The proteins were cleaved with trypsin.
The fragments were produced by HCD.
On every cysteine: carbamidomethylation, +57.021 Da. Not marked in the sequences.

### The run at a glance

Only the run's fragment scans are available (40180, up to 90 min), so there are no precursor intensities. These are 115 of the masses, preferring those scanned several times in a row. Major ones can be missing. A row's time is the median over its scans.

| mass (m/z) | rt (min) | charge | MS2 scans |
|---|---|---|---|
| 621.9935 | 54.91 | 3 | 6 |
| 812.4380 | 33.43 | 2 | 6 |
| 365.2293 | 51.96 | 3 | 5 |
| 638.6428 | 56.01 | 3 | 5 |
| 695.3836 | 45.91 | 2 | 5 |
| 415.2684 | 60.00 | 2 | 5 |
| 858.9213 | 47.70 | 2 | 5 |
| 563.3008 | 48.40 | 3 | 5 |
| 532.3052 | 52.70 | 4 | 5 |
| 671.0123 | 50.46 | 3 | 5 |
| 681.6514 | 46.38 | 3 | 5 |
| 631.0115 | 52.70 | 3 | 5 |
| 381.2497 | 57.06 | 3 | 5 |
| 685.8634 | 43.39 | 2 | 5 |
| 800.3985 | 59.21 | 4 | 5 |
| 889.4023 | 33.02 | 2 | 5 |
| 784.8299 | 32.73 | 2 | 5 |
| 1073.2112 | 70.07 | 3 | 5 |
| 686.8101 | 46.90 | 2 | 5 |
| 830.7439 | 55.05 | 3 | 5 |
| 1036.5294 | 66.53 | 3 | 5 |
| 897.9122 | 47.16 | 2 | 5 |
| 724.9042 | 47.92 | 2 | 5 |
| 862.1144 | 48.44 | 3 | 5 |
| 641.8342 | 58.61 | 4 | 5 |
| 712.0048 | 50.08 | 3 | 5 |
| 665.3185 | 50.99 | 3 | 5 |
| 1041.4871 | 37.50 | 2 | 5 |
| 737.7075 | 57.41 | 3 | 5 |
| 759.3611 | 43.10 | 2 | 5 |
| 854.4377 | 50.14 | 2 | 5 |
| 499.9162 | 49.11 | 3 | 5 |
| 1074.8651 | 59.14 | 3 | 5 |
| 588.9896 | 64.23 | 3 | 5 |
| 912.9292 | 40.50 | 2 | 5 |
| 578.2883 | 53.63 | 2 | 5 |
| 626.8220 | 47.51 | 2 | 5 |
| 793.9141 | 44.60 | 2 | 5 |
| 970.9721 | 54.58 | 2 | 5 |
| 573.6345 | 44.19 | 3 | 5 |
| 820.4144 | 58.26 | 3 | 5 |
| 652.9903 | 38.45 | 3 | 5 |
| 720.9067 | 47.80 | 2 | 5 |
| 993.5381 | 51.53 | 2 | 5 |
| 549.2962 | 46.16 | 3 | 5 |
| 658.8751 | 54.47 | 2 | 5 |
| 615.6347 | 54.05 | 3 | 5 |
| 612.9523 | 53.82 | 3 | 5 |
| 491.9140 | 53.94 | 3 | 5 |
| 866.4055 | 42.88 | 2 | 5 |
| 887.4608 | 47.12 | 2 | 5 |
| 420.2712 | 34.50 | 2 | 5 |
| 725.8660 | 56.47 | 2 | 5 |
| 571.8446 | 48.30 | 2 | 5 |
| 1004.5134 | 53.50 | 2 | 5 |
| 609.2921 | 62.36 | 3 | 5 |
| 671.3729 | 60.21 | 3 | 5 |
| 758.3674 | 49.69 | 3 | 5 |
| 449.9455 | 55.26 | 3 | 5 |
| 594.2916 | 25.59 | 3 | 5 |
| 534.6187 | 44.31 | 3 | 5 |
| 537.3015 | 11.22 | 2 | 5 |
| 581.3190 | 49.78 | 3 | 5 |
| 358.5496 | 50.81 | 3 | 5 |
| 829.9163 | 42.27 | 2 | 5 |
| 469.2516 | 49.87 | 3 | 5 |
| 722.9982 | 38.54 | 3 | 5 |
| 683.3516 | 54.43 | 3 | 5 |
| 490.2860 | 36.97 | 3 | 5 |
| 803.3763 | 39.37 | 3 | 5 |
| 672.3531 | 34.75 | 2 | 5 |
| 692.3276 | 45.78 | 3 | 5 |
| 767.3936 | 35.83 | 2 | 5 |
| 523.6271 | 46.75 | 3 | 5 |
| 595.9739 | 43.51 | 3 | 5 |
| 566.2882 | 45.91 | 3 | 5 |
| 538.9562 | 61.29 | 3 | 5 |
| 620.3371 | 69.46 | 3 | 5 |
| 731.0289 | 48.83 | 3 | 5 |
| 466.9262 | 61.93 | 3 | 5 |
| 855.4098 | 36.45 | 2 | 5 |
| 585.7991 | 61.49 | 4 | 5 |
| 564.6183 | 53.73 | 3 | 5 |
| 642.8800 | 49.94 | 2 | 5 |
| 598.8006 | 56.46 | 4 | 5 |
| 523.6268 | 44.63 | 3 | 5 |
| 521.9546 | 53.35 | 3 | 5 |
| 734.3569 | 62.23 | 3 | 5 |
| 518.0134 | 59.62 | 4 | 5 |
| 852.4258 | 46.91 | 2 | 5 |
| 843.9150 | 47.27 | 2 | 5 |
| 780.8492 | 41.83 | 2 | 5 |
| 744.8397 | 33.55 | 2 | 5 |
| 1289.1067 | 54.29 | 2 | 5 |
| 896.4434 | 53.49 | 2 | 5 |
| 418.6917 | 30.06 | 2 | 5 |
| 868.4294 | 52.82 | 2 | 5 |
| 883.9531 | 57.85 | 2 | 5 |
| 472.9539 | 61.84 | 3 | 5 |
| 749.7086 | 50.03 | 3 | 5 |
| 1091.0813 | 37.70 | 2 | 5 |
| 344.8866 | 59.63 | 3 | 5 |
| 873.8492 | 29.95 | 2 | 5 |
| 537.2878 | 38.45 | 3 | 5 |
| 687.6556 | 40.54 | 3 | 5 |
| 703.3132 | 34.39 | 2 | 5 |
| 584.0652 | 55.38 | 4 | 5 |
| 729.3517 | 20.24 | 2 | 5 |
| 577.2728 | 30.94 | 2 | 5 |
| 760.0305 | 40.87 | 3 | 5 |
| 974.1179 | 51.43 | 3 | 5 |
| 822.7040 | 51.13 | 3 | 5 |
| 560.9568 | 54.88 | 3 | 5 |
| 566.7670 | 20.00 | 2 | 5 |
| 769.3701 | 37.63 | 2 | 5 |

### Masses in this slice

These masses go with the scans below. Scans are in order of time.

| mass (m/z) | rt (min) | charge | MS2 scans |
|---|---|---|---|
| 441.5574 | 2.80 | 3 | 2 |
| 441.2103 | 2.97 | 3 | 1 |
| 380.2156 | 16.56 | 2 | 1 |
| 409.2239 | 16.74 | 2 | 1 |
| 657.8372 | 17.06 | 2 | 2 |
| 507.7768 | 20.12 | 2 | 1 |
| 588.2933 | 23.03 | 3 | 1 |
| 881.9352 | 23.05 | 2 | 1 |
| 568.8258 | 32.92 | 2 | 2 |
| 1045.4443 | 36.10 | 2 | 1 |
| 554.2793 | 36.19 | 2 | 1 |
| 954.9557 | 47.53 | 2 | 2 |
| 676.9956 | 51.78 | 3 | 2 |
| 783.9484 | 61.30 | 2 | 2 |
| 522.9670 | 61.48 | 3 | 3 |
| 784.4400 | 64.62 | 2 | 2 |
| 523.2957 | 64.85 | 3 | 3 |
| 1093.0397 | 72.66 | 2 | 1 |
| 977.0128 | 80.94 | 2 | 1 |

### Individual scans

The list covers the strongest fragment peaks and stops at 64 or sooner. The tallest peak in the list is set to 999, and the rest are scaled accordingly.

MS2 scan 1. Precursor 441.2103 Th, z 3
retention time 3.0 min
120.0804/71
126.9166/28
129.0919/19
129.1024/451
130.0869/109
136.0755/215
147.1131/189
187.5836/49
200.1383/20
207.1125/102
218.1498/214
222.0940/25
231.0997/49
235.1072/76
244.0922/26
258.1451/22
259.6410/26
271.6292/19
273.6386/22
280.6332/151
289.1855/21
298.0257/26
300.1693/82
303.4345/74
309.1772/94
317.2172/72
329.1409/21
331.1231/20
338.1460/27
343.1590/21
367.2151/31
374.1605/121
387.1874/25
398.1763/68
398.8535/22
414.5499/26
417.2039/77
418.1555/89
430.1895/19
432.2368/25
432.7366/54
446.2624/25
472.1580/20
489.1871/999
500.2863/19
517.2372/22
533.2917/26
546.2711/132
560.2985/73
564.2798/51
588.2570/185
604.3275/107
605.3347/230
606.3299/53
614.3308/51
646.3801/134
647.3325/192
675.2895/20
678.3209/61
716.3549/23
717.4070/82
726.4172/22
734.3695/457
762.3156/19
Peptide candidates:
  RGCDVSSNEVAK - 0.75
What each peak is: {"489.19": "b4", "734.37": "y7", "129.10": "y1-H2O", "218.15": "y2", "647.33": "y6", "147.11": "y1", "588.26": "b5", "374.16": "b3", "130.09": "y1-NH3", "418.16": "internal SSNE", "560.30": "y5", "317.22": "y3", "187.58": "b3²⁺", "338.15": "b6²⁺", "244.09": "internal NE", "446.26": "y4", "716.35": "y7-H2O", "343.16": "internal NEV", "329.14": "b6-H2O²⁺", "472.16": "b4-NH3", "331.12": "internal SNE", "675.29": "b6", "200.14": "y2-H2O", "430.19": "internal SNEV", "762.32": "b7"}

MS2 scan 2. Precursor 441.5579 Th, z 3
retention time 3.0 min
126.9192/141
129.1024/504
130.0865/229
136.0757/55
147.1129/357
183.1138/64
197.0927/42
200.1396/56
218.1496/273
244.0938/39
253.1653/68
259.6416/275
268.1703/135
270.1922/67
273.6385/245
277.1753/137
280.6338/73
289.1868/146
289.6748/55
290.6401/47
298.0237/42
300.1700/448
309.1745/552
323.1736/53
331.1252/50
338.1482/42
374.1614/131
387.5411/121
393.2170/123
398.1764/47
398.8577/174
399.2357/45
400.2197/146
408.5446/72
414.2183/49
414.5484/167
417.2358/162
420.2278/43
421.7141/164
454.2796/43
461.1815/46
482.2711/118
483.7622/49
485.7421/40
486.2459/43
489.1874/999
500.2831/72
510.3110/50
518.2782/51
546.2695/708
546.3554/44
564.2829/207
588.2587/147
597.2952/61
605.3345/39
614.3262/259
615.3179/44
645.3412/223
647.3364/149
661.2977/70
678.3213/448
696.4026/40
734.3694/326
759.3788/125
Peptide candidates:
  LRM(ox)EVNM(ox)QAAK - 0.99
What each peak is: {"546.27": "b4", "129.10": "y1-H2O", "678.32": "y6", "147.11": "y1", "218.15": "y2", "614.33": "y6-CH4SO", "273.64": "b4²⁺", "130.09": "y1-NH3", "645.34": "b5", "564.28": "y5", "400.22": "y4-NH3", "289.19": "y3", "759.38": "b6", "482.27": "b4-CH4SO", "500.28": "y5-CH4SO", "661.30": "y6-NH3", "253.17": "b2-NH3", "270.19": "b2", "200.14": "y2-H2O", "323.17": "b5²⁺", "518.28": "a4", "461.18": "internal NM(ox)QA", "399.24": "y4-H2O"}

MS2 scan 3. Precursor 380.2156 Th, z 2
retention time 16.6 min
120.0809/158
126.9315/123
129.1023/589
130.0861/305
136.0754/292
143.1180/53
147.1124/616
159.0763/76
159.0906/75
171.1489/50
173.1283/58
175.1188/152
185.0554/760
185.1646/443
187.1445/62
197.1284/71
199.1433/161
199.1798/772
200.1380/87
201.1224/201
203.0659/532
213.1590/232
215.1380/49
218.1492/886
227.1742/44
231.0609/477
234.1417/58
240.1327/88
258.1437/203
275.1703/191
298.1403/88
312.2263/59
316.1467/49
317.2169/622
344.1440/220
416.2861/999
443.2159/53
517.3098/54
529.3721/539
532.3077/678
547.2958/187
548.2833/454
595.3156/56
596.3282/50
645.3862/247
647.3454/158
Peptide candidates:
  DDIVVAK - 0.99
What each peak is: {"416.29": "y4", "218.15": "y2", "317.22": "y3", "147.11": "y1", "129.10": "y1-H2O", "529.37": "y5", "203.07": "a2", "231.06": "b2", "185.16": "internal IV-CO", "130.09": "y1-NH3", "213.16": "internal IV", "344.14": "b3", "201.12": "y2-NH3", "199.14": "internal VV", "200.14": "y2-H2O", "312.23": "internal IVV", "443.22": "b4", "171.15": "internal VV-CO", "316.15": "a3"}

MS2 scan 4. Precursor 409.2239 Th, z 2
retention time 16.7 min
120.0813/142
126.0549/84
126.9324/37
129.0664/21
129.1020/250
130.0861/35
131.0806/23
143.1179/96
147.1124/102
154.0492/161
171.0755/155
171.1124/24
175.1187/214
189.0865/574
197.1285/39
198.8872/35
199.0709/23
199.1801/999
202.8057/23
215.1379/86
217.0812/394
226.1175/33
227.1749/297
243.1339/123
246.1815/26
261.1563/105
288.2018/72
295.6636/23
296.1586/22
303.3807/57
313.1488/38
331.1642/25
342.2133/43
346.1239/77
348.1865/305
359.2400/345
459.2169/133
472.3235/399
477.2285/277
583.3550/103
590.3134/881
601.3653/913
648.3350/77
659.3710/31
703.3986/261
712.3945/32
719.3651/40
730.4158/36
Peptide candidates:
  SEEIALR - 0.95
What each peak is: {"601.37": "y5", "189.09": "a2", "472.32": "y4", "217.08": "b2", "359.24": "y3", "175.12": "y1", "243.13": "internal EI", "583.36": "y5-H2O", "215.14": "internal EI-CO", "346.12": "b3", "288.20": "y2", "342.21": "y3-NH3", "712.39": "y6-H2O", "199.07": "b2-H2O"}

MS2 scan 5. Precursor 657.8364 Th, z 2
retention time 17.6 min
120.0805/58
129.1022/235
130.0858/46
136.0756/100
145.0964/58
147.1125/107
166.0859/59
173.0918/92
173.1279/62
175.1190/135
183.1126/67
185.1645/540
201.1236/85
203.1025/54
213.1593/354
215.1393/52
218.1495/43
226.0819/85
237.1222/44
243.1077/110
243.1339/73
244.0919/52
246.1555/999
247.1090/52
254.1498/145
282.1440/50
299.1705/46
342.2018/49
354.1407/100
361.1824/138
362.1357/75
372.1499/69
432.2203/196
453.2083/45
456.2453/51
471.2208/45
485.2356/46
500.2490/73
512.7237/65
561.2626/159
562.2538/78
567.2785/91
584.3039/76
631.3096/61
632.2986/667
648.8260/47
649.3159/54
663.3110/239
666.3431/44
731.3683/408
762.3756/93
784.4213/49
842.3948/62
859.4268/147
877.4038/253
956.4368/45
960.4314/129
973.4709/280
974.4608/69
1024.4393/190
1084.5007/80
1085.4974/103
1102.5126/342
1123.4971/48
Peptide candidates:
  VLENQVAEAN(deam)AR - 0.99
What each peak is: {"246.16": "y2", "632.30": "y6", "185.16": "a2", "731.37": "y7", "213.16": "b2", "1102.51": "y10", "973.47": "y9", "432.22": "y4", "561.26": "y5", "859.43": "y8", "361.18": "y3", "175.12": "y1", "243.11": "internal NQ", "1085.50": "y10-H2O 13C", "354.14": "internal ENQ-H2O", "567.28": "b5-NH3", "226.08": "internal EN-H2O", "1084.50": "y10-H2O", "584.30": "b5", "243.13": "internal LE", "372.15": "internal ENQ", "842.39": "y8-NH3", "215.14": "internal LE-CO", "244.09": "internal EN", "456.25": "b4", "342.20": "b3", "648.83": "p-H2O²⁺", "485.24": "internal LENQ", "299.17": "internal QVA", "471.22": "internal ENQV", "956.44": "y9-NH3", "666.34": "b6-NH3"}

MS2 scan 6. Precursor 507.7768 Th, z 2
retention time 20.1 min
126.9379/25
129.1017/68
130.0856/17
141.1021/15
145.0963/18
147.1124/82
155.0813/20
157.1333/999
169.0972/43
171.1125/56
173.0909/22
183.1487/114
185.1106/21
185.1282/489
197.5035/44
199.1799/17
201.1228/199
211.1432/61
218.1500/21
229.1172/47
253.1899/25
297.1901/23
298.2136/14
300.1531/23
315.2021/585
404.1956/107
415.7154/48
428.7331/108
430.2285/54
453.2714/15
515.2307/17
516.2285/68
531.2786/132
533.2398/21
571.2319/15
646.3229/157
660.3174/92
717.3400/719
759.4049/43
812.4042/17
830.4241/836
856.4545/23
Peptide candidates:
  AILGETDPAK - 0.99
What each peak is: {"157.13": "a2", "830.42": "y8", "717.34": "y7", "315.20": "y3", "185.13": "b2", "201.12": "y2-NH3", "531.28": "y5", "660.32": "y6", "147.11": "y1", "129.10": "y1-H2O", "171.11": "internal LG", "430.23": "y4", "415.72": "y8²⁺", "169.10": "internal PA", "297.19": "y3-H2O", "300.15": "internal LGE", "218.15": "y2", "130.09": "y1-NH3", "141.10": "internal PA-CO", "298.21": "b3"}

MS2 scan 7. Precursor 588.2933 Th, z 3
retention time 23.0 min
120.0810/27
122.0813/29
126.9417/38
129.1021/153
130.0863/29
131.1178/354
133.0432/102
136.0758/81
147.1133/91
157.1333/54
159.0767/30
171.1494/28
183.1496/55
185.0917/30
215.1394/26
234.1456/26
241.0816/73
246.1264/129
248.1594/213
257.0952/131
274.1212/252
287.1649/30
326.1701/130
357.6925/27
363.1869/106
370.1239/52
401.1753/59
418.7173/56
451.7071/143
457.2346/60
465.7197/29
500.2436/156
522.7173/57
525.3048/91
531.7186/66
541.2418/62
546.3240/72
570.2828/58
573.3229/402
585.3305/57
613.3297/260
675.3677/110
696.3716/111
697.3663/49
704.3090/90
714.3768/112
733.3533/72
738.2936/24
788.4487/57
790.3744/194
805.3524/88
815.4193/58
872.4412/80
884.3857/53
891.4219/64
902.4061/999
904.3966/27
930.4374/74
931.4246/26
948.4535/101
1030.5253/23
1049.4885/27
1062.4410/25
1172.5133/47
Peptide candidates:
  ERDVLTTGTGCPIDTK - 0.99
What each peak is: {"573.32": "y5", "613.33": "b5", "248.16": "y2", "790.37": "y7", "500.24": "b4", "129.10": "y1-H2O", "326.17": "internal PID", "714.38": "b6", "696.37": "b6-H2O", "363.19": "y3", "133.04": "imm(C(cam))", "948.45": "y9", "147.11": "y1", "872.44": "b8", "930.44": "y9-H2O", "733.35": "y6", "891.42": "y8", "401.18": "b3", "815.42": "b7", "585.33": "a5", "287.16": "y5²⁺", "465.72": "y9-H2O²⁺", "130.09": "y1-NH3", "357.69": "b6²⁺", "1049.49": "y10", "931.42": "y9-NH3", "1030.53": "b10"}

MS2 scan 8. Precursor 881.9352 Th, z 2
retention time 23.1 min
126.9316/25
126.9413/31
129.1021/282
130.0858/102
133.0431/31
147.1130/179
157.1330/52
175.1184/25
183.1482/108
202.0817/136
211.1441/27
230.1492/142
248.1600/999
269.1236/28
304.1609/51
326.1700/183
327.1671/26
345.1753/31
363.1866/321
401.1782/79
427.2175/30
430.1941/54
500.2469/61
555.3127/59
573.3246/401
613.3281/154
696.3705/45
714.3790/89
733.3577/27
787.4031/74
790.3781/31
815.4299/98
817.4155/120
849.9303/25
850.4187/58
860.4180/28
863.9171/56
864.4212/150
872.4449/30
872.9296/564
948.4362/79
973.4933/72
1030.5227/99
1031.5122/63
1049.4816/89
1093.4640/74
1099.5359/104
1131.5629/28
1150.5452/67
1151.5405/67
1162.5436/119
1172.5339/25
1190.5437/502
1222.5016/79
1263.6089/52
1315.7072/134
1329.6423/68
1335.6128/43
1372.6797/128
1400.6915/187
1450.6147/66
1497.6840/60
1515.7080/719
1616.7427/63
The same neutral mass as scan 7, in a different charge state and at about the same time. Shared peaks include that scan's y1, y2, y3, y5, y6, y7, y9 and y10.
Peptide candidates:
  ERDVLTTGTGCPIDTK - 0.99
What each peak is: {"248.16": "y2", "1515.71": "b14", "872.93": "p-H2O²⁺", "1190.54": "b11", "573.32": "y5", "363.19": "y3", "129.10": "y1-H2O", "1400.69": "b13", "326.17": "internal PID", "147.11": "y1", "613.33": "b5", "230.15": "y2-H2O", "817.42": "y15²⁺", "183.15": "internal PI-CO", "130.09": "y1-NH3", "1030.52": "b10", "815.43": "b7", "714.38": "b6", "1049.48": "y10", "401.18": "b3", "948.44": "y9", "973.49": "b9", "1151.54": "y11 13C", "1150.55": "y11", "1616.74": "b15", "500.25": "b4", "1497.68": "b14-H2O", "555.31": "y5-H2O", "1263.61": "y12", "696.37": "b6-H2O", "790.38": "y7", "133.04": "imm(C(cam))", "345.18": "y3-H2O", "427.22": "internal PIDT", "872.44": "b8", "269.12": "b2-NH3", "211.14": "internal PI", "733.36": "y6", "1172.53": "b11-H2O"}

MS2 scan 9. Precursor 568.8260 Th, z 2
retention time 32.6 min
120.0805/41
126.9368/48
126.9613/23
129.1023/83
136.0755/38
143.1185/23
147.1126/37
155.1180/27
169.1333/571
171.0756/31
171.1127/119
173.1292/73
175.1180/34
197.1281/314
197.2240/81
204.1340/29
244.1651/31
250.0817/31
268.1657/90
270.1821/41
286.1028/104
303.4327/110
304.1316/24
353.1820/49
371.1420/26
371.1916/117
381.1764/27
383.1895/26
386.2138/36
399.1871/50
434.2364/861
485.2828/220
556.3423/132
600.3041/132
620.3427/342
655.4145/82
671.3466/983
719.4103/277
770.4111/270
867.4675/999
Peptide candidates:
  LGVPVADVNPR - 0.99
What each peak is: {"867.47": "y8", "671.35": "y6", "434.24": "y8²⁺", "169.13": "internal VP-CO", "197.13": "internal VP", "770.41": "y7", "485.28": "y4", "600.30": "y5", "171.11": "b2", "268.17": "internal PVA", "270.18": "b3", "386.21": "y3", "175.12": "y1", "383.19": "internal PVAD", "143.12": "a2"}

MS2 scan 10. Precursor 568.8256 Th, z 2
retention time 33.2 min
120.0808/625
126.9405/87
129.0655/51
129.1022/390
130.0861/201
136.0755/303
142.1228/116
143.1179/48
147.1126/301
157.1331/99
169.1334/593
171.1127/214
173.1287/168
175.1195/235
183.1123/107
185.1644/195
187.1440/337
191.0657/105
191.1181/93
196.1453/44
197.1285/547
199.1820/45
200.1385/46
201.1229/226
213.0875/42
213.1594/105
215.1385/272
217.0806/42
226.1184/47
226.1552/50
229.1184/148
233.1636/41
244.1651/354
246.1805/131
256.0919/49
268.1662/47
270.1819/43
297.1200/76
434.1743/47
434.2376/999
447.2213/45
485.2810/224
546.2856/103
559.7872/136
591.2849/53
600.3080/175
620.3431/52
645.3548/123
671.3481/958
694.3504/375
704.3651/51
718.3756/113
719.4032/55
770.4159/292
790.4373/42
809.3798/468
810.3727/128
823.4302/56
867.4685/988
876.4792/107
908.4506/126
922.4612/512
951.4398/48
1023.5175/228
Same precursor as scan 9. Shared peaks include that scan's b3, y1, y4, y5, y6, y7, y8 and y8²⁺.
Peptide candidates:
  LGVPVADVNPR - 0.99
What each peak is: {"434.24": "y8²⁺", "867.47": "y8", "671.35": "y6", "770.42": "y7", "175.12": "y1", "485.28": "y4", "171.11": "b2", "600.31": "y5", "143.12": "a2", "268.17": "internal PVA", "270.18": "b3"}

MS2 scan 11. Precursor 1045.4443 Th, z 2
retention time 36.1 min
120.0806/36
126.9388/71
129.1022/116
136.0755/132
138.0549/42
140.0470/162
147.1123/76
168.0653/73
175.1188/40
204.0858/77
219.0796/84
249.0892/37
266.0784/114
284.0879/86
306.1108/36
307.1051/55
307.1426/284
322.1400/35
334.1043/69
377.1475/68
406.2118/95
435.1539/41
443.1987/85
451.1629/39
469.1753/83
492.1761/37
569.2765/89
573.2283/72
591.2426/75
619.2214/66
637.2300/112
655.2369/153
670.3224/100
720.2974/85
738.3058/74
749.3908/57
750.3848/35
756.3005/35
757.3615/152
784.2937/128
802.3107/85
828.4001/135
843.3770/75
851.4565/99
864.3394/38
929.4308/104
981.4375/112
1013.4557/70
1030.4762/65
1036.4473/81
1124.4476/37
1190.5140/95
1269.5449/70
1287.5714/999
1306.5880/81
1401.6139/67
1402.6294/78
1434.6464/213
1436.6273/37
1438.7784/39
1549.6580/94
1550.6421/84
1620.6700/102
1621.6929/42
Peptide candidates:
  YGTM(ox)ADFPCTTASTYVCK as its M+1 isotope - 0.99
What each peak is: {"1287.57": "y11", "307.14": "y2", "1434.65": "y12", "655.24": "b6", "757.36": "y6", "828.40": "y7", "136.08": "imm(Y)", "784.29": "b7-H2O", "129.10": "y1-H2O", "637.23": "b6-H2O", "929.43": "y8", "670.32": "y5", "1190.51": "y10", "406.21": "y3", "1549.66": "y13", "569.28": "y4", "802.31": "b7", "219.08": "internal M(ox)A", "469.18": "b4", "147.11": "y1", "591.24": "b6-CH4SO", "738.31": "b7-CH4SO", "1013.46": "y9-NH3", "1269.54": "y11-H2O", "334.10": "internal M(ox)AD", "377.15": "internal GTM(ox)A", "1030.48": "y9", "435.15": "internal TM(ox)AD", "451.16": "b4-H2O", "249.09": "internal TM(ox)", "306.11": "internal GTM(ox)", "120.08": "imm(F)", "322.14": "b3"}

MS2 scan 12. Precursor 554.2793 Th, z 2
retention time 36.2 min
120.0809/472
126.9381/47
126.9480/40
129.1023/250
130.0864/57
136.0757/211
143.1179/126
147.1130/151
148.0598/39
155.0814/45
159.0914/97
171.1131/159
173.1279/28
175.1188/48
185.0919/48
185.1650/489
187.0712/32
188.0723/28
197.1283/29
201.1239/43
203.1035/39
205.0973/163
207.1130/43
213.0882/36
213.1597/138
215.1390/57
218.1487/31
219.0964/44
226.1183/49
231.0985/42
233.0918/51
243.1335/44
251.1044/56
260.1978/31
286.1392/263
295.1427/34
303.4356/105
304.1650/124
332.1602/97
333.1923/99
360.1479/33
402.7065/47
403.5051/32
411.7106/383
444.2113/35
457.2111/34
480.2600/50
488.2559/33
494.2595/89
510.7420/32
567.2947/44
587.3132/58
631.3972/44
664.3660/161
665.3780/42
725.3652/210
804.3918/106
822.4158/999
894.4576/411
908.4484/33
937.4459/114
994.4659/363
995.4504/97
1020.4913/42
Peptide candidates:
  IGDPGTSFWK - 0.99
What each peak is: {"822.42": "y7", "120.08": "imm(F)", "411.71": "y7²⁺", "994.47": "y9", "286.14": "b3", "129.10": "y1-H2O", "725.37": "y6", "171.11": "b2", "147.11": "y1", "143.12": "a2", "937.45": "y8", "333.19": "y2", "159.09": "imm(W)", "130.09": "y1-NH3", "480.26": "y3", "185.09": "internal DP-CO", "402.71": "y7-H2O²⁺", "155.08": "internal PG", "567.29": "y4", "213.09": "internal DP"}

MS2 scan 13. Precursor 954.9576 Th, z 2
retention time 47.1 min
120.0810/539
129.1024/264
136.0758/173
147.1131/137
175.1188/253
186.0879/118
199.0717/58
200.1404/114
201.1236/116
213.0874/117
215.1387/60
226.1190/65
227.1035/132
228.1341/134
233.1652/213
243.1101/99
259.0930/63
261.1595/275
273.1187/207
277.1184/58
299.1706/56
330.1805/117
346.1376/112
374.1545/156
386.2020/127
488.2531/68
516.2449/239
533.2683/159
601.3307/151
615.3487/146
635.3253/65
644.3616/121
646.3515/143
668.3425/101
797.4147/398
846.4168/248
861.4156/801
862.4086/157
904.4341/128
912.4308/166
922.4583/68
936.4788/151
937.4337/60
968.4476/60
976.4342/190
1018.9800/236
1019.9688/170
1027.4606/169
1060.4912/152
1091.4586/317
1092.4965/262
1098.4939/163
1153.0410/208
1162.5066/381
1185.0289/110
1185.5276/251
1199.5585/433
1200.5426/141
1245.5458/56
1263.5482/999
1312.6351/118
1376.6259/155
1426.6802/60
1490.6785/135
Peptide candidates:
  LFSANITADDPEEM(ox)IAR - 0.99
What each peak is: {"1263.55": "y11", "861.42": "y7", "120.08": "imm(F)", "1199.56": "y11-CH4SO", "797.41": "y7-CH4SO", "1162.51": "y10", "1091.46": "y9", "261.16": "b2", "175.12": "y1", "516.24": "b5-NH3", "233.17": "a2", "273.12": "internal SAN", "976.43": "y8", "1027.46": "y9-CH4SO", "533.27": "b5", "1376.63": "y12", "646.35": "b6", "1490.68": "y13", "228.13": "internal NI", "227.10": "internal PE", "386.20": "internal SANI", "1312.64": "y12-CH4SO", "186.09": "internal AN", "330.18": "b3-H2O", "213.09": "internal DP", "200.14": "internal NI-CO", "635.33": "y5", "259.09": "internal EE", "1426.68": "y13-CH4SO", "215.14": "internal IT", "299.17": "internal ANI", "1245.55": "y11-H2O"}

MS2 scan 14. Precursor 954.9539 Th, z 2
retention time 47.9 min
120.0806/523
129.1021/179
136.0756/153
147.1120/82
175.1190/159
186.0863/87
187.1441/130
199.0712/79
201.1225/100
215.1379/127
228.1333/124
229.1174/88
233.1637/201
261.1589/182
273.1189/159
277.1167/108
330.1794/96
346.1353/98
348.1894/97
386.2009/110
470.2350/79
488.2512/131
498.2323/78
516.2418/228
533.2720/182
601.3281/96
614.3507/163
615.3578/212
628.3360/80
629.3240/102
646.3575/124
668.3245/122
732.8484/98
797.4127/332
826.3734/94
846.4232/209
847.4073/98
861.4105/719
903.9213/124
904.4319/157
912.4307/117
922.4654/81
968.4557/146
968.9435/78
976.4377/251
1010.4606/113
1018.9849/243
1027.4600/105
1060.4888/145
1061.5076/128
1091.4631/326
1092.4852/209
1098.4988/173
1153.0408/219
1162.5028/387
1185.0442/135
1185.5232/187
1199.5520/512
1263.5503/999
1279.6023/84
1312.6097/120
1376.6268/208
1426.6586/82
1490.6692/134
Same precursor as scan 13. The peaks in common include that scan's y1, y7, y8, y9, y10, y11, y12 and y13.
Peptide candidates:
  LFSANITADDPEEM(ox)IAR - 0.99
What each peak is: {"1263.55": "y11", "861.41": "y7", "120.08": "imm(F)", "1199.55": "y11-CH4SO", "1162.50": "y10", "797.41": "y7-CH4SO", "1091.46": "y9", "976.44": "y8", "516.24": "b5-NH3", "1376.63": "y12", "233.16": "a2", "533.27": "b5", "261.16": "b2", "1098.50": "y10-CH4SO", "175.12": "y1", "273.12": "internal SAN", "1490.67": "y13", "187.14": "internal IT-CO", "215.14": "internal IT", "646.36": "b6", "228.13": "internal NI", "386.20": "internal SANI", "1027.46": "y9-CH4SO", "629.32": "b6-NH3", "348.19": "b3", "330.18": "b3-H2O", "186.09": "internal AN", "628.34": "b6-H2O"}

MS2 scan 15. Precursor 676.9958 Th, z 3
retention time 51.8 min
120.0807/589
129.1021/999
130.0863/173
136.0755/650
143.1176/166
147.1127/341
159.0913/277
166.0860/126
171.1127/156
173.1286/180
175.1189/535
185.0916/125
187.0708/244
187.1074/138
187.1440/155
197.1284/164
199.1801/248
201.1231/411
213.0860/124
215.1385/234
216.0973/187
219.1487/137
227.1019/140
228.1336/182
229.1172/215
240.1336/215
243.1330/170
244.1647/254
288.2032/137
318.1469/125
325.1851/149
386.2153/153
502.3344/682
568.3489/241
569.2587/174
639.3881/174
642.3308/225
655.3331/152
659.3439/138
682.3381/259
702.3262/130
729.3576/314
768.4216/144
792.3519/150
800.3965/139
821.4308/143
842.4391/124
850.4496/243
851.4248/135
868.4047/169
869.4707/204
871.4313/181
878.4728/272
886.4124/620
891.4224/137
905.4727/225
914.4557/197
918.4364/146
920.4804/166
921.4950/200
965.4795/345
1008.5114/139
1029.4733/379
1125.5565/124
Peptide candidates: no confident match

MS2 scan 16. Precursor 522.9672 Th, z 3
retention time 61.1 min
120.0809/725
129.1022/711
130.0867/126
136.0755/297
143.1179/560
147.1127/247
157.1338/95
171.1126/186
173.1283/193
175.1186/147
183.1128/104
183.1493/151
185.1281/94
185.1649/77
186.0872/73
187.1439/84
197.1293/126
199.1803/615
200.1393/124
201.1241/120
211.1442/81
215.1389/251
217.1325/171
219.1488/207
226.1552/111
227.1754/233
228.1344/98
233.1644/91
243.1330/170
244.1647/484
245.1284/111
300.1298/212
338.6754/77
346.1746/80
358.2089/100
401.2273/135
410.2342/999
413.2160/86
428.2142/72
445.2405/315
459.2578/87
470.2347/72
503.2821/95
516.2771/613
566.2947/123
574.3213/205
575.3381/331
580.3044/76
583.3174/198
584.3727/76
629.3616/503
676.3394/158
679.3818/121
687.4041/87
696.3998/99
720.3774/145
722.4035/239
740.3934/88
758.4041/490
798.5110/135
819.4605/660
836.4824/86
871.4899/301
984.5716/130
Peptide candidates:
  AVNGQLLLELASNPK - 0.99
What each peak is: {"129.10": "y1-H2O", "516.28": "y5", "143.12": "a2", "629.36": "y6", "758.40": "y7", "244.16": "y2", "445.24": "y4", "871.49": "y8", "147.11": "y1", "300.13": "internal NGQ", "583.32": "b6", "171.11": "b2", "984.57": "y9", "130.09": "y1-NH3", "566.29": "b6-NH3", "679.38": "b7-NH3", "226.16": "y2-H2O", "358.21": "y3", "696.40": "b7", "740.39": "y7-H2O", "413.22": "internal NGQL", "470.23": "b5", "428.21": "y4-NH3"}

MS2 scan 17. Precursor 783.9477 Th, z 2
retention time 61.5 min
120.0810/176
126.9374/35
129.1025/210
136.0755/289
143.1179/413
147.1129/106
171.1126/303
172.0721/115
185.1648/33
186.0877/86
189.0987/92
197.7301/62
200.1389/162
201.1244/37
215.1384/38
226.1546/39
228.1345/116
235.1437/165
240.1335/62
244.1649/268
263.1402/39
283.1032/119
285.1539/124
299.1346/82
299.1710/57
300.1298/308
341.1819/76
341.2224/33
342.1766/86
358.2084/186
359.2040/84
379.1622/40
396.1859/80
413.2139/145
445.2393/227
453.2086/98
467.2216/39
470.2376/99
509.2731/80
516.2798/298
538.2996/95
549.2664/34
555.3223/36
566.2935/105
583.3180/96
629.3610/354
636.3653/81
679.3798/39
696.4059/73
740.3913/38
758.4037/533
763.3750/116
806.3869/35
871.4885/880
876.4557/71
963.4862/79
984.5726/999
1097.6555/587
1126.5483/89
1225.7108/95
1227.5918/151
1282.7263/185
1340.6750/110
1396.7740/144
Same neutral mass as scan 16, in a different charge state and at about the same time. Recurring here: that scan's y2, y3, y4, y5, y6, y7, y8 and y9.
Peptide candidates:
  AVNGQLLLELASNPK - 0.99
What each peak is: {"984.57": "y9", "871.49": "y8", "1097.66": "y10", "758.40": "y7", "143.12": "a2", "629.36": "y6", "300.13": "internal NGQ", "171.11": "b2", "516.28": "y5", "244.16": "y2", "445.24": "y4", "129.10": "y1-H2O", "358.21": "y3", "1282.73": "y12", "413.21": "internal NGQL", "1396.77": "y13", "285.15": "b3", "172.07": "internal NG", "147.11": "y1", "566.29": "b6-NH3", "470.24": "b5", "453.21": "b5-NH3", "583.32": "b6", "1225.71": "y11", "186.09": "internal GQ", "342.18": "b4", "299.13": "internal SNP", "341.18": "y3-NH3", "696.41": "b7", "299.17": "internal GQL", "226.15": "y2-H2O", "679.38": "b7-NH3", "740.39": "y7-H2O", "555.32": "a6"}

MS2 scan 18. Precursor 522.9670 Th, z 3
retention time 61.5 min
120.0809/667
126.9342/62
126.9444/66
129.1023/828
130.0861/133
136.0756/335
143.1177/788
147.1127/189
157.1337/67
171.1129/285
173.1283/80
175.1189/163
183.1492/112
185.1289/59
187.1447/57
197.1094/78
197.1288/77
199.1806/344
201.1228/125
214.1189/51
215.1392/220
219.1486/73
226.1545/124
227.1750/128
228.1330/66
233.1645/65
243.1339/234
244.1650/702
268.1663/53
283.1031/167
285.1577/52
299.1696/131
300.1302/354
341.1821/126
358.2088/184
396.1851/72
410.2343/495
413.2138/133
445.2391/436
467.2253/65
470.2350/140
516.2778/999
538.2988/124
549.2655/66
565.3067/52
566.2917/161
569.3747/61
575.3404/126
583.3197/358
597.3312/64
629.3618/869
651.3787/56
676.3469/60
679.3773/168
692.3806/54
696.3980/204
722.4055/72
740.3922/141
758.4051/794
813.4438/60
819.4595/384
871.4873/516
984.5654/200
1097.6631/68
The same precursor as scan 16 and at about the same time. The peaks in common include that scan's y2, y3, y4, y5, y6, y7, y8 and y9.
Peptide candidates:
  AVNGQLLLELASNPK - 0.99
What each peak is: {"516.28": "y5", "629.36": "y6", "129.10": "y1-H2O", "758.41": "y7", "143.12": "a2", "244.17": "y2", "871.49": "y8", "445.24": "y4", "583.32": "b6", "300.13": "internal NGQ", "199.18": "internal LL-CO", "171.11": "b2", "243.13": "internal LE", "215.14": "internal LE-CO", "696.40": "b7", "984.57": "y9", "147.11": "y1", "358.21": "y3", "679.38": "b7-NH3", "566.29": "b6-NH3", "740.39": "y7-H2O", "470.24": "b5", "413.21": "internal NGQL", "130.09": "y1-NH3", "299.17": "internal GQL", "227.18": "internal LL", "341.18": "y3-NH3", "226.15": "y2-H2O", "1097.66": "y10", "157.13": "internal LA-CO", "185.13": "internal LA", "285.16": "b3", "565.31": "b6-H2O", "214.12": "y4-H2O²⁺"}

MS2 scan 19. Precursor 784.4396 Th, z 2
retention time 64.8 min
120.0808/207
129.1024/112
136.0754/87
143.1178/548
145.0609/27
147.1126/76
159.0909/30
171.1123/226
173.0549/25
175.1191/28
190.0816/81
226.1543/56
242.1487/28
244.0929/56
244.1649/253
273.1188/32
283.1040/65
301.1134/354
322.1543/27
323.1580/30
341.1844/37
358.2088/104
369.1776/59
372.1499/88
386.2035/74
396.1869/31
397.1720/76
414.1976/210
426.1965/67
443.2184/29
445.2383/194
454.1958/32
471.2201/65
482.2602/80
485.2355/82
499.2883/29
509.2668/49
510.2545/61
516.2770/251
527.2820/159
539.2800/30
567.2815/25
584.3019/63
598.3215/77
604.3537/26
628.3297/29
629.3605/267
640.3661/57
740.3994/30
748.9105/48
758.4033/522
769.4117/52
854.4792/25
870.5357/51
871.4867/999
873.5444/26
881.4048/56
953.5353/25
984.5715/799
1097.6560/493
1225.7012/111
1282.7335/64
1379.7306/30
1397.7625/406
Compared with scan 17, this peptide measures about 0.98 Da heavier. Recurring here: that scan's y4, y5, y6, y7, y8, y9, y10 and y12. Moved by the same mass: that scan's b5 to 471.22, b6 to 584.30, y13 to 1397.76.
Peptide candidates:
  AVN(deam)GQLLLELASNPK - 0.99
What each peak is: {"871.49": "y8", "984.57": "y9", "143.12": "a2", "758.40": "y7", "1097.66": "y10", "1397.76": "y13", "301.11": "internal N(deam)GQ", "629.36": "y6", "244.16": "y2", "516.28": "y5", "171.11": "b2", "414.20": "internal N(deam)GQL", "445.24": "y4", "129.10": "y1-H2O", "358.21": "y3", "147.11": "y1", "386.20": "internal LASN", "471.22": "b5", "1282.73": "y12", "584.30": "b6", "226.15": "y2-H2O", "341.18": "y3-NH3", "454.20": "b5-NH3", "273.12": "internal ASN", "740.40": "y7-H2O", "242.15": "internal QL", "145.06": "internal N(deam)G-CO", "604.35": "y11-H2O²⁺", "567.28": "b6-NH3", "173.05": "internal N(deam)G"}

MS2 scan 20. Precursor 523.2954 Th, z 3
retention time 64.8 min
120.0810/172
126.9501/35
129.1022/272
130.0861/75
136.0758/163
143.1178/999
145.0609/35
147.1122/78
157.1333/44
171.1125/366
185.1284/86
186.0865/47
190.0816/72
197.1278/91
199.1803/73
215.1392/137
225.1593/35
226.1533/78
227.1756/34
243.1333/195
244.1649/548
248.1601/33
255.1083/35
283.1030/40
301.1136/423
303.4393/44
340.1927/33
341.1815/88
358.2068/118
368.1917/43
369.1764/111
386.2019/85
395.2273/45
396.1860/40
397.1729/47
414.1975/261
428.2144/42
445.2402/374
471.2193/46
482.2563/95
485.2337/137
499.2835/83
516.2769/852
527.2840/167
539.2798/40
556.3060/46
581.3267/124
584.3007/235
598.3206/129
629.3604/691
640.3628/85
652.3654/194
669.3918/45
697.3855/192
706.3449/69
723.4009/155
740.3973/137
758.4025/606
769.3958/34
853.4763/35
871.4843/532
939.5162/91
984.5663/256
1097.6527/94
Same neutral mass as scan 19, in a different charge state and at about the same time. The peaks in common include scan 19's y3, y4, y5, y6, y7, y8, y9 and y10.
Peptide candidates:
  AVN(deam)GQLLLELASNPK - 0.95
What each peak is: {"143.12": "a2", "516.28": "y5", "629.36": "y6", "758.40": "y7", "244.16": "y2", "871.48": "y8", "301.11": "internal N(deam)GQ", "445.24": "y4", "171.11": "b2", "129.10": "y1-H2O", "414.20": "internal N(deam)GQL", "984.57": "y9", "584.30": "b6", "243.13": "internal LE", "697.39": "b7", "740.40": "y7-H2O", "215.14": "internal LE-CO", "358.21": "y3", "1097.65": "y10", "939.52": "b9", "341.18": "y3-NH3", "185.13": "internal LA", "386.20": "internal LASN", "226.15": "y2-H2O", "147.11": "y1", "130.09": "y1-NH3", "199.18": "internal LL-CO", "186.09": "internal GQ", "556.31": "a6", "471.22": "b5", "669.39": "a7", "157.13": "internal LA-CO", "428.21": "y4-NH3", "853.48": "y8-H2O", "227.18": "internal LL"}

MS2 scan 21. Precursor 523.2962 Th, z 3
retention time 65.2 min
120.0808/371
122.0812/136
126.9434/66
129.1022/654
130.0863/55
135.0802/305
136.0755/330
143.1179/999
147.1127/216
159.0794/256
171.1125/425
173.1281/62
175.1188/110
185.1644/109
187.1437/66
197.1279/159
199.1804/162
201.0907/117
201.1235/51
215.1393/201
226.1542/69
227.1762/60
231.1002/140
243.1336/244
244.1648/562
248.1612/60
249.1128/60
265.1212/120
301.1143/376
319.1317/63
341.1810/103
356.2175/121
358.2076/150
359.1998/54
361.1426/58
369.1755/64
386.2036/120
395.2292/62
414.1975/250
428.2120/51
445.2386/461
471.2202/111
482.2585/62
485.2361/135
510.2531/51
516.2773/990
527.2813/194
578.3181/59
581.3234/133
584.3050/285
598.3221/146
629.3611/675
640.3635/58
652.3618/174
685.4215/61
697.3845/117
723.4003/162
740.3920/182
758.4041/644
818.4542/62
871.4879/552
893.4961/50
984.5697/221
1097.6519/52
The same neutral mass as scan 19, in a different charge state and at about the same time. Recurring here: that scan's y3, y4, y5, y6, y7, y8, y9 and y10.
Peptide candidates:
  AVN(deam)GQLLLELASNPK - 0.95
What each peak is: {"143.12": "a2", "516.28": "y5", "629.36": "y6", "129.10": "y1-H2O", "758.40": "y7", "244.16": "y2", "871.49": "y8", "445.24": "y4", "171.11": "b2", "301.11": "internal N(deam)GQ", "584.31": "b6", "414.20": "internal N(deam)GQL", "243.13": "internal LE", "984.57": "y9", "147.11": "y1", "215.14": "internal LE-CO", "740.39": "y7-H2O", "199.18": "internal LL-CO", "358.21": "y3", "356.22": "internal LLE", "386.20": "internal LASN", "697.38": "b7", "471.22": "b5", "341.18": "y3-NH3", "226.15": "y2-H2O", "227.18": "internal LL", "130.09": "y1-NH3", "1097.65": "y10", "428.21": "y4-NH3"}

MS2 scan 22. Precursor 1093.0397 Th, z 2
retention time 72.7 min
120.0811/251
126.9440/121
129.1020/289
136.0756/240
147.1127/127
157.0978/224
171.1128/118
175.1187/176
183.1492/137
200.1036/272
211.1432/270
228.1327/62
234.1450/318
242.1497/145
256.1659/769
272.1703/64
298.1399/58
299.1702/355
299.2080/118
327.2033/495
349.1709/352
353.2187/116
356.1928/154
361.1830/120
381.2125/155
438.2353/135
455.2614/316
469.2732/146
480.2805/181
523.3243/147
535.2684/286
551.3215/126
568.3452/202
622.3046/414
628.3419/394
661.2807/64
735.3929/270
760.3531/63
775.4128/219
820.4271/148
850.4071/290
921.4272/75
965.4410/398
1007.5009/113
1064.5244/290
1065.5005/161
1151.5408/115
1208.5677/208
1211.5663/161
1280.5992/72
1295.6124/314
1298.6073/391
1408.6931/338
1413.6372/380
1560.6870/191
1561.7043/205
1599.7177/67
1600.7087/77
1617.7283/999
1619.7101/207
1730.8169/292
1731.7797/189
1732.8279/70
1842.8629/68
Peptide candidates:
  GVVAQIGFDSFVDDLSSVDSK - 0.99
What each peak is: {"1617.73": "y15", "256.17": "b3", "327.20": "b4", "622.30": "y6", "965.44": "y9", "1298.61": "y12", "1413.64": "y13", "299.17": "internal VAQ", "349.17": "y3", "234.15": "y2", "455.26": "b5", "1730.82": "y16", "1064.52": "y10", "850.41": "y8", "129.10": "a2", "535.27": "y5", "200.10": "internal AQ", "735.39": "y7", "120.08": "imm(F)", "157.10": "b2", "568.35": "b6", "1560.69": "y14", "1211.57": "y11", "242.15": "internal QI", "438.24": "b5-NH3", "147.11": "y1", "551.32": "b6-NH3", "171.11": "internal VA", "299.21": "a4", "1600.71": "y15-NH3", "921.43": "y17-NH3²⁺", "1280.60": "y12-H2O", "1599.72": "y15-H2O"}

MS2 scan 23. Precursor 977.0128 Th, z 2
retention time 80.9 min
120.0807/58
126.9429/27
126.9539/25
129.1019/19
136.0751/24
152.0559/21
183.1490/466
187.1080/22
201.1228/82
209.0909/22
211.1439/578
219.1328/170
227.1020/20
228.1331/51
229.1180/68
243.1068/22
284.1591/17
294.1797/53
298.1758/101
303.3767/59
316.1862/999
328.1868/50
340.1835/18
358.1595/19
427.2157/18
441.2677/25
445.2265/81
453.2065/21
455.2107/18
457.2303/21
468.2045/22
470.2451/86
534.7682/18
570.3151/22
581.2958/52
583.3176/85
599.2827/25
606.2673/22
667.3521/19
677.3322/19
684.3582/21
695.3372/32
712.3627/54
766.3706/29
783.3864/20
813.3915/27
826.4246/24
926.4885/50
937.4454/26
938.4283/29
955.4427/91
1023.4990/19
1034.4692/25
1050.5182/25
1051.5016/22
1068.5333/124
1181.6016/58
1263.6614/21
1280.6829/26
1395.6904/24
Peptide candidates:
  LNQNLEAGDLLVDIEPLS - 0.99
What each peak is: {"316.19": "y3", "211.14": "internal PL", "183.15": "internal PL-CO", "219.13": "y2", "1068.53": "b10", "298.18": "y3-H2O", "955.44": "b9", "470.25": "b4", "583.32": "b5", "201.12": "y2-H2O", "445.23": "y4", "229.12": "internal DL", "1181.60": "b11", "712.36": "b6", "228.13": "b2", "328.19": "internal LVD", "695.34": "b6-NH3", "938.43": "b9-NH3", "766.37": "b7-NH3", "1280.68": "b12", "937.45": "b9-H2O", "1050.52": "b10-H2O", "441.27": "internal DLLV", "1395.69": "b13", "243.11": "internal NQ", "1051.50": "b10-NH3", "209.09": "internal EP-H2O", "453.21": "b4-NH3", "457.23": "internal VDIE", "1263.66": "b12-NH3", "783.39": "b7", "227.10": "internal EP", "358.16": "internal DIE", "340.18": "internal IEP", "455.21": "internal DIEP", "427.22": "y4-H2O"}

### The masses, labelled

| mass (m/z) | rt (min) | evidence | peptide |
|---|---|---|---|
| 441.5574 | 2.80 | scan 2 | LRM(ox)EVNM(ox)QAAK |
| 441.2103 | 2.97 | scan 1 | RGCDVSSNEVAK (uncertain) |
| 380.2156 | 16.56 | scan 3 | DDIVVAK |
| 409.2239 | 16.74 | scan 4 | SEEIALR |
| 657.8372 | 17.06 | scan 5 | VLENQVAEAN(deam)AR |
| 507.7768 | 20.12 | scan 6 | AILGETDPAK |
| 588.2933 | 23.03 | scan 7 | ERDVLTTGTGCPIDTK |
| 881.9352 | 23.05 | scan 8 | ERDVLTTGTGCPIDTK |
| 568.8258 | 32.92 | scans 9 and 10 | LGVPVADVNPR |
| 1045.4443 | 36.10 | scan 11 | YGTM(ox)ADFPCTTASTYVCK as its M+1 isotope |
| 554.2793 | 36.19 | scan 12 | IGDPGTSFWK |
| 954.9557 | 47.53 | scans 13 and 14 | LFSANITADDPEEM(ox)IAR |
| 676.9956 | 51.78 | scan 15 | no label |
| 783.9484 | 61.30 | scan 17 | AVNGQLLLELASNPK |
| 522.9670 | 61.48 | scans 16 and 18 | AVNGQLLLELASNPK |
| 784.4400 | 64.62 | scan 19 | AVN(deam)GQLLLELASNPK |
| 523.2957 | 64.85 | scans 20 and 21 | AVN(deam)GQLLLELASNPK |
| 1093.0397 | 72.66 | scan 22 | GVVAQIGFDSFVDDLSSVDSK |
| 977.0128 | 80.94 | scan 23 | LNQNLEAGDLLVDIEPLS |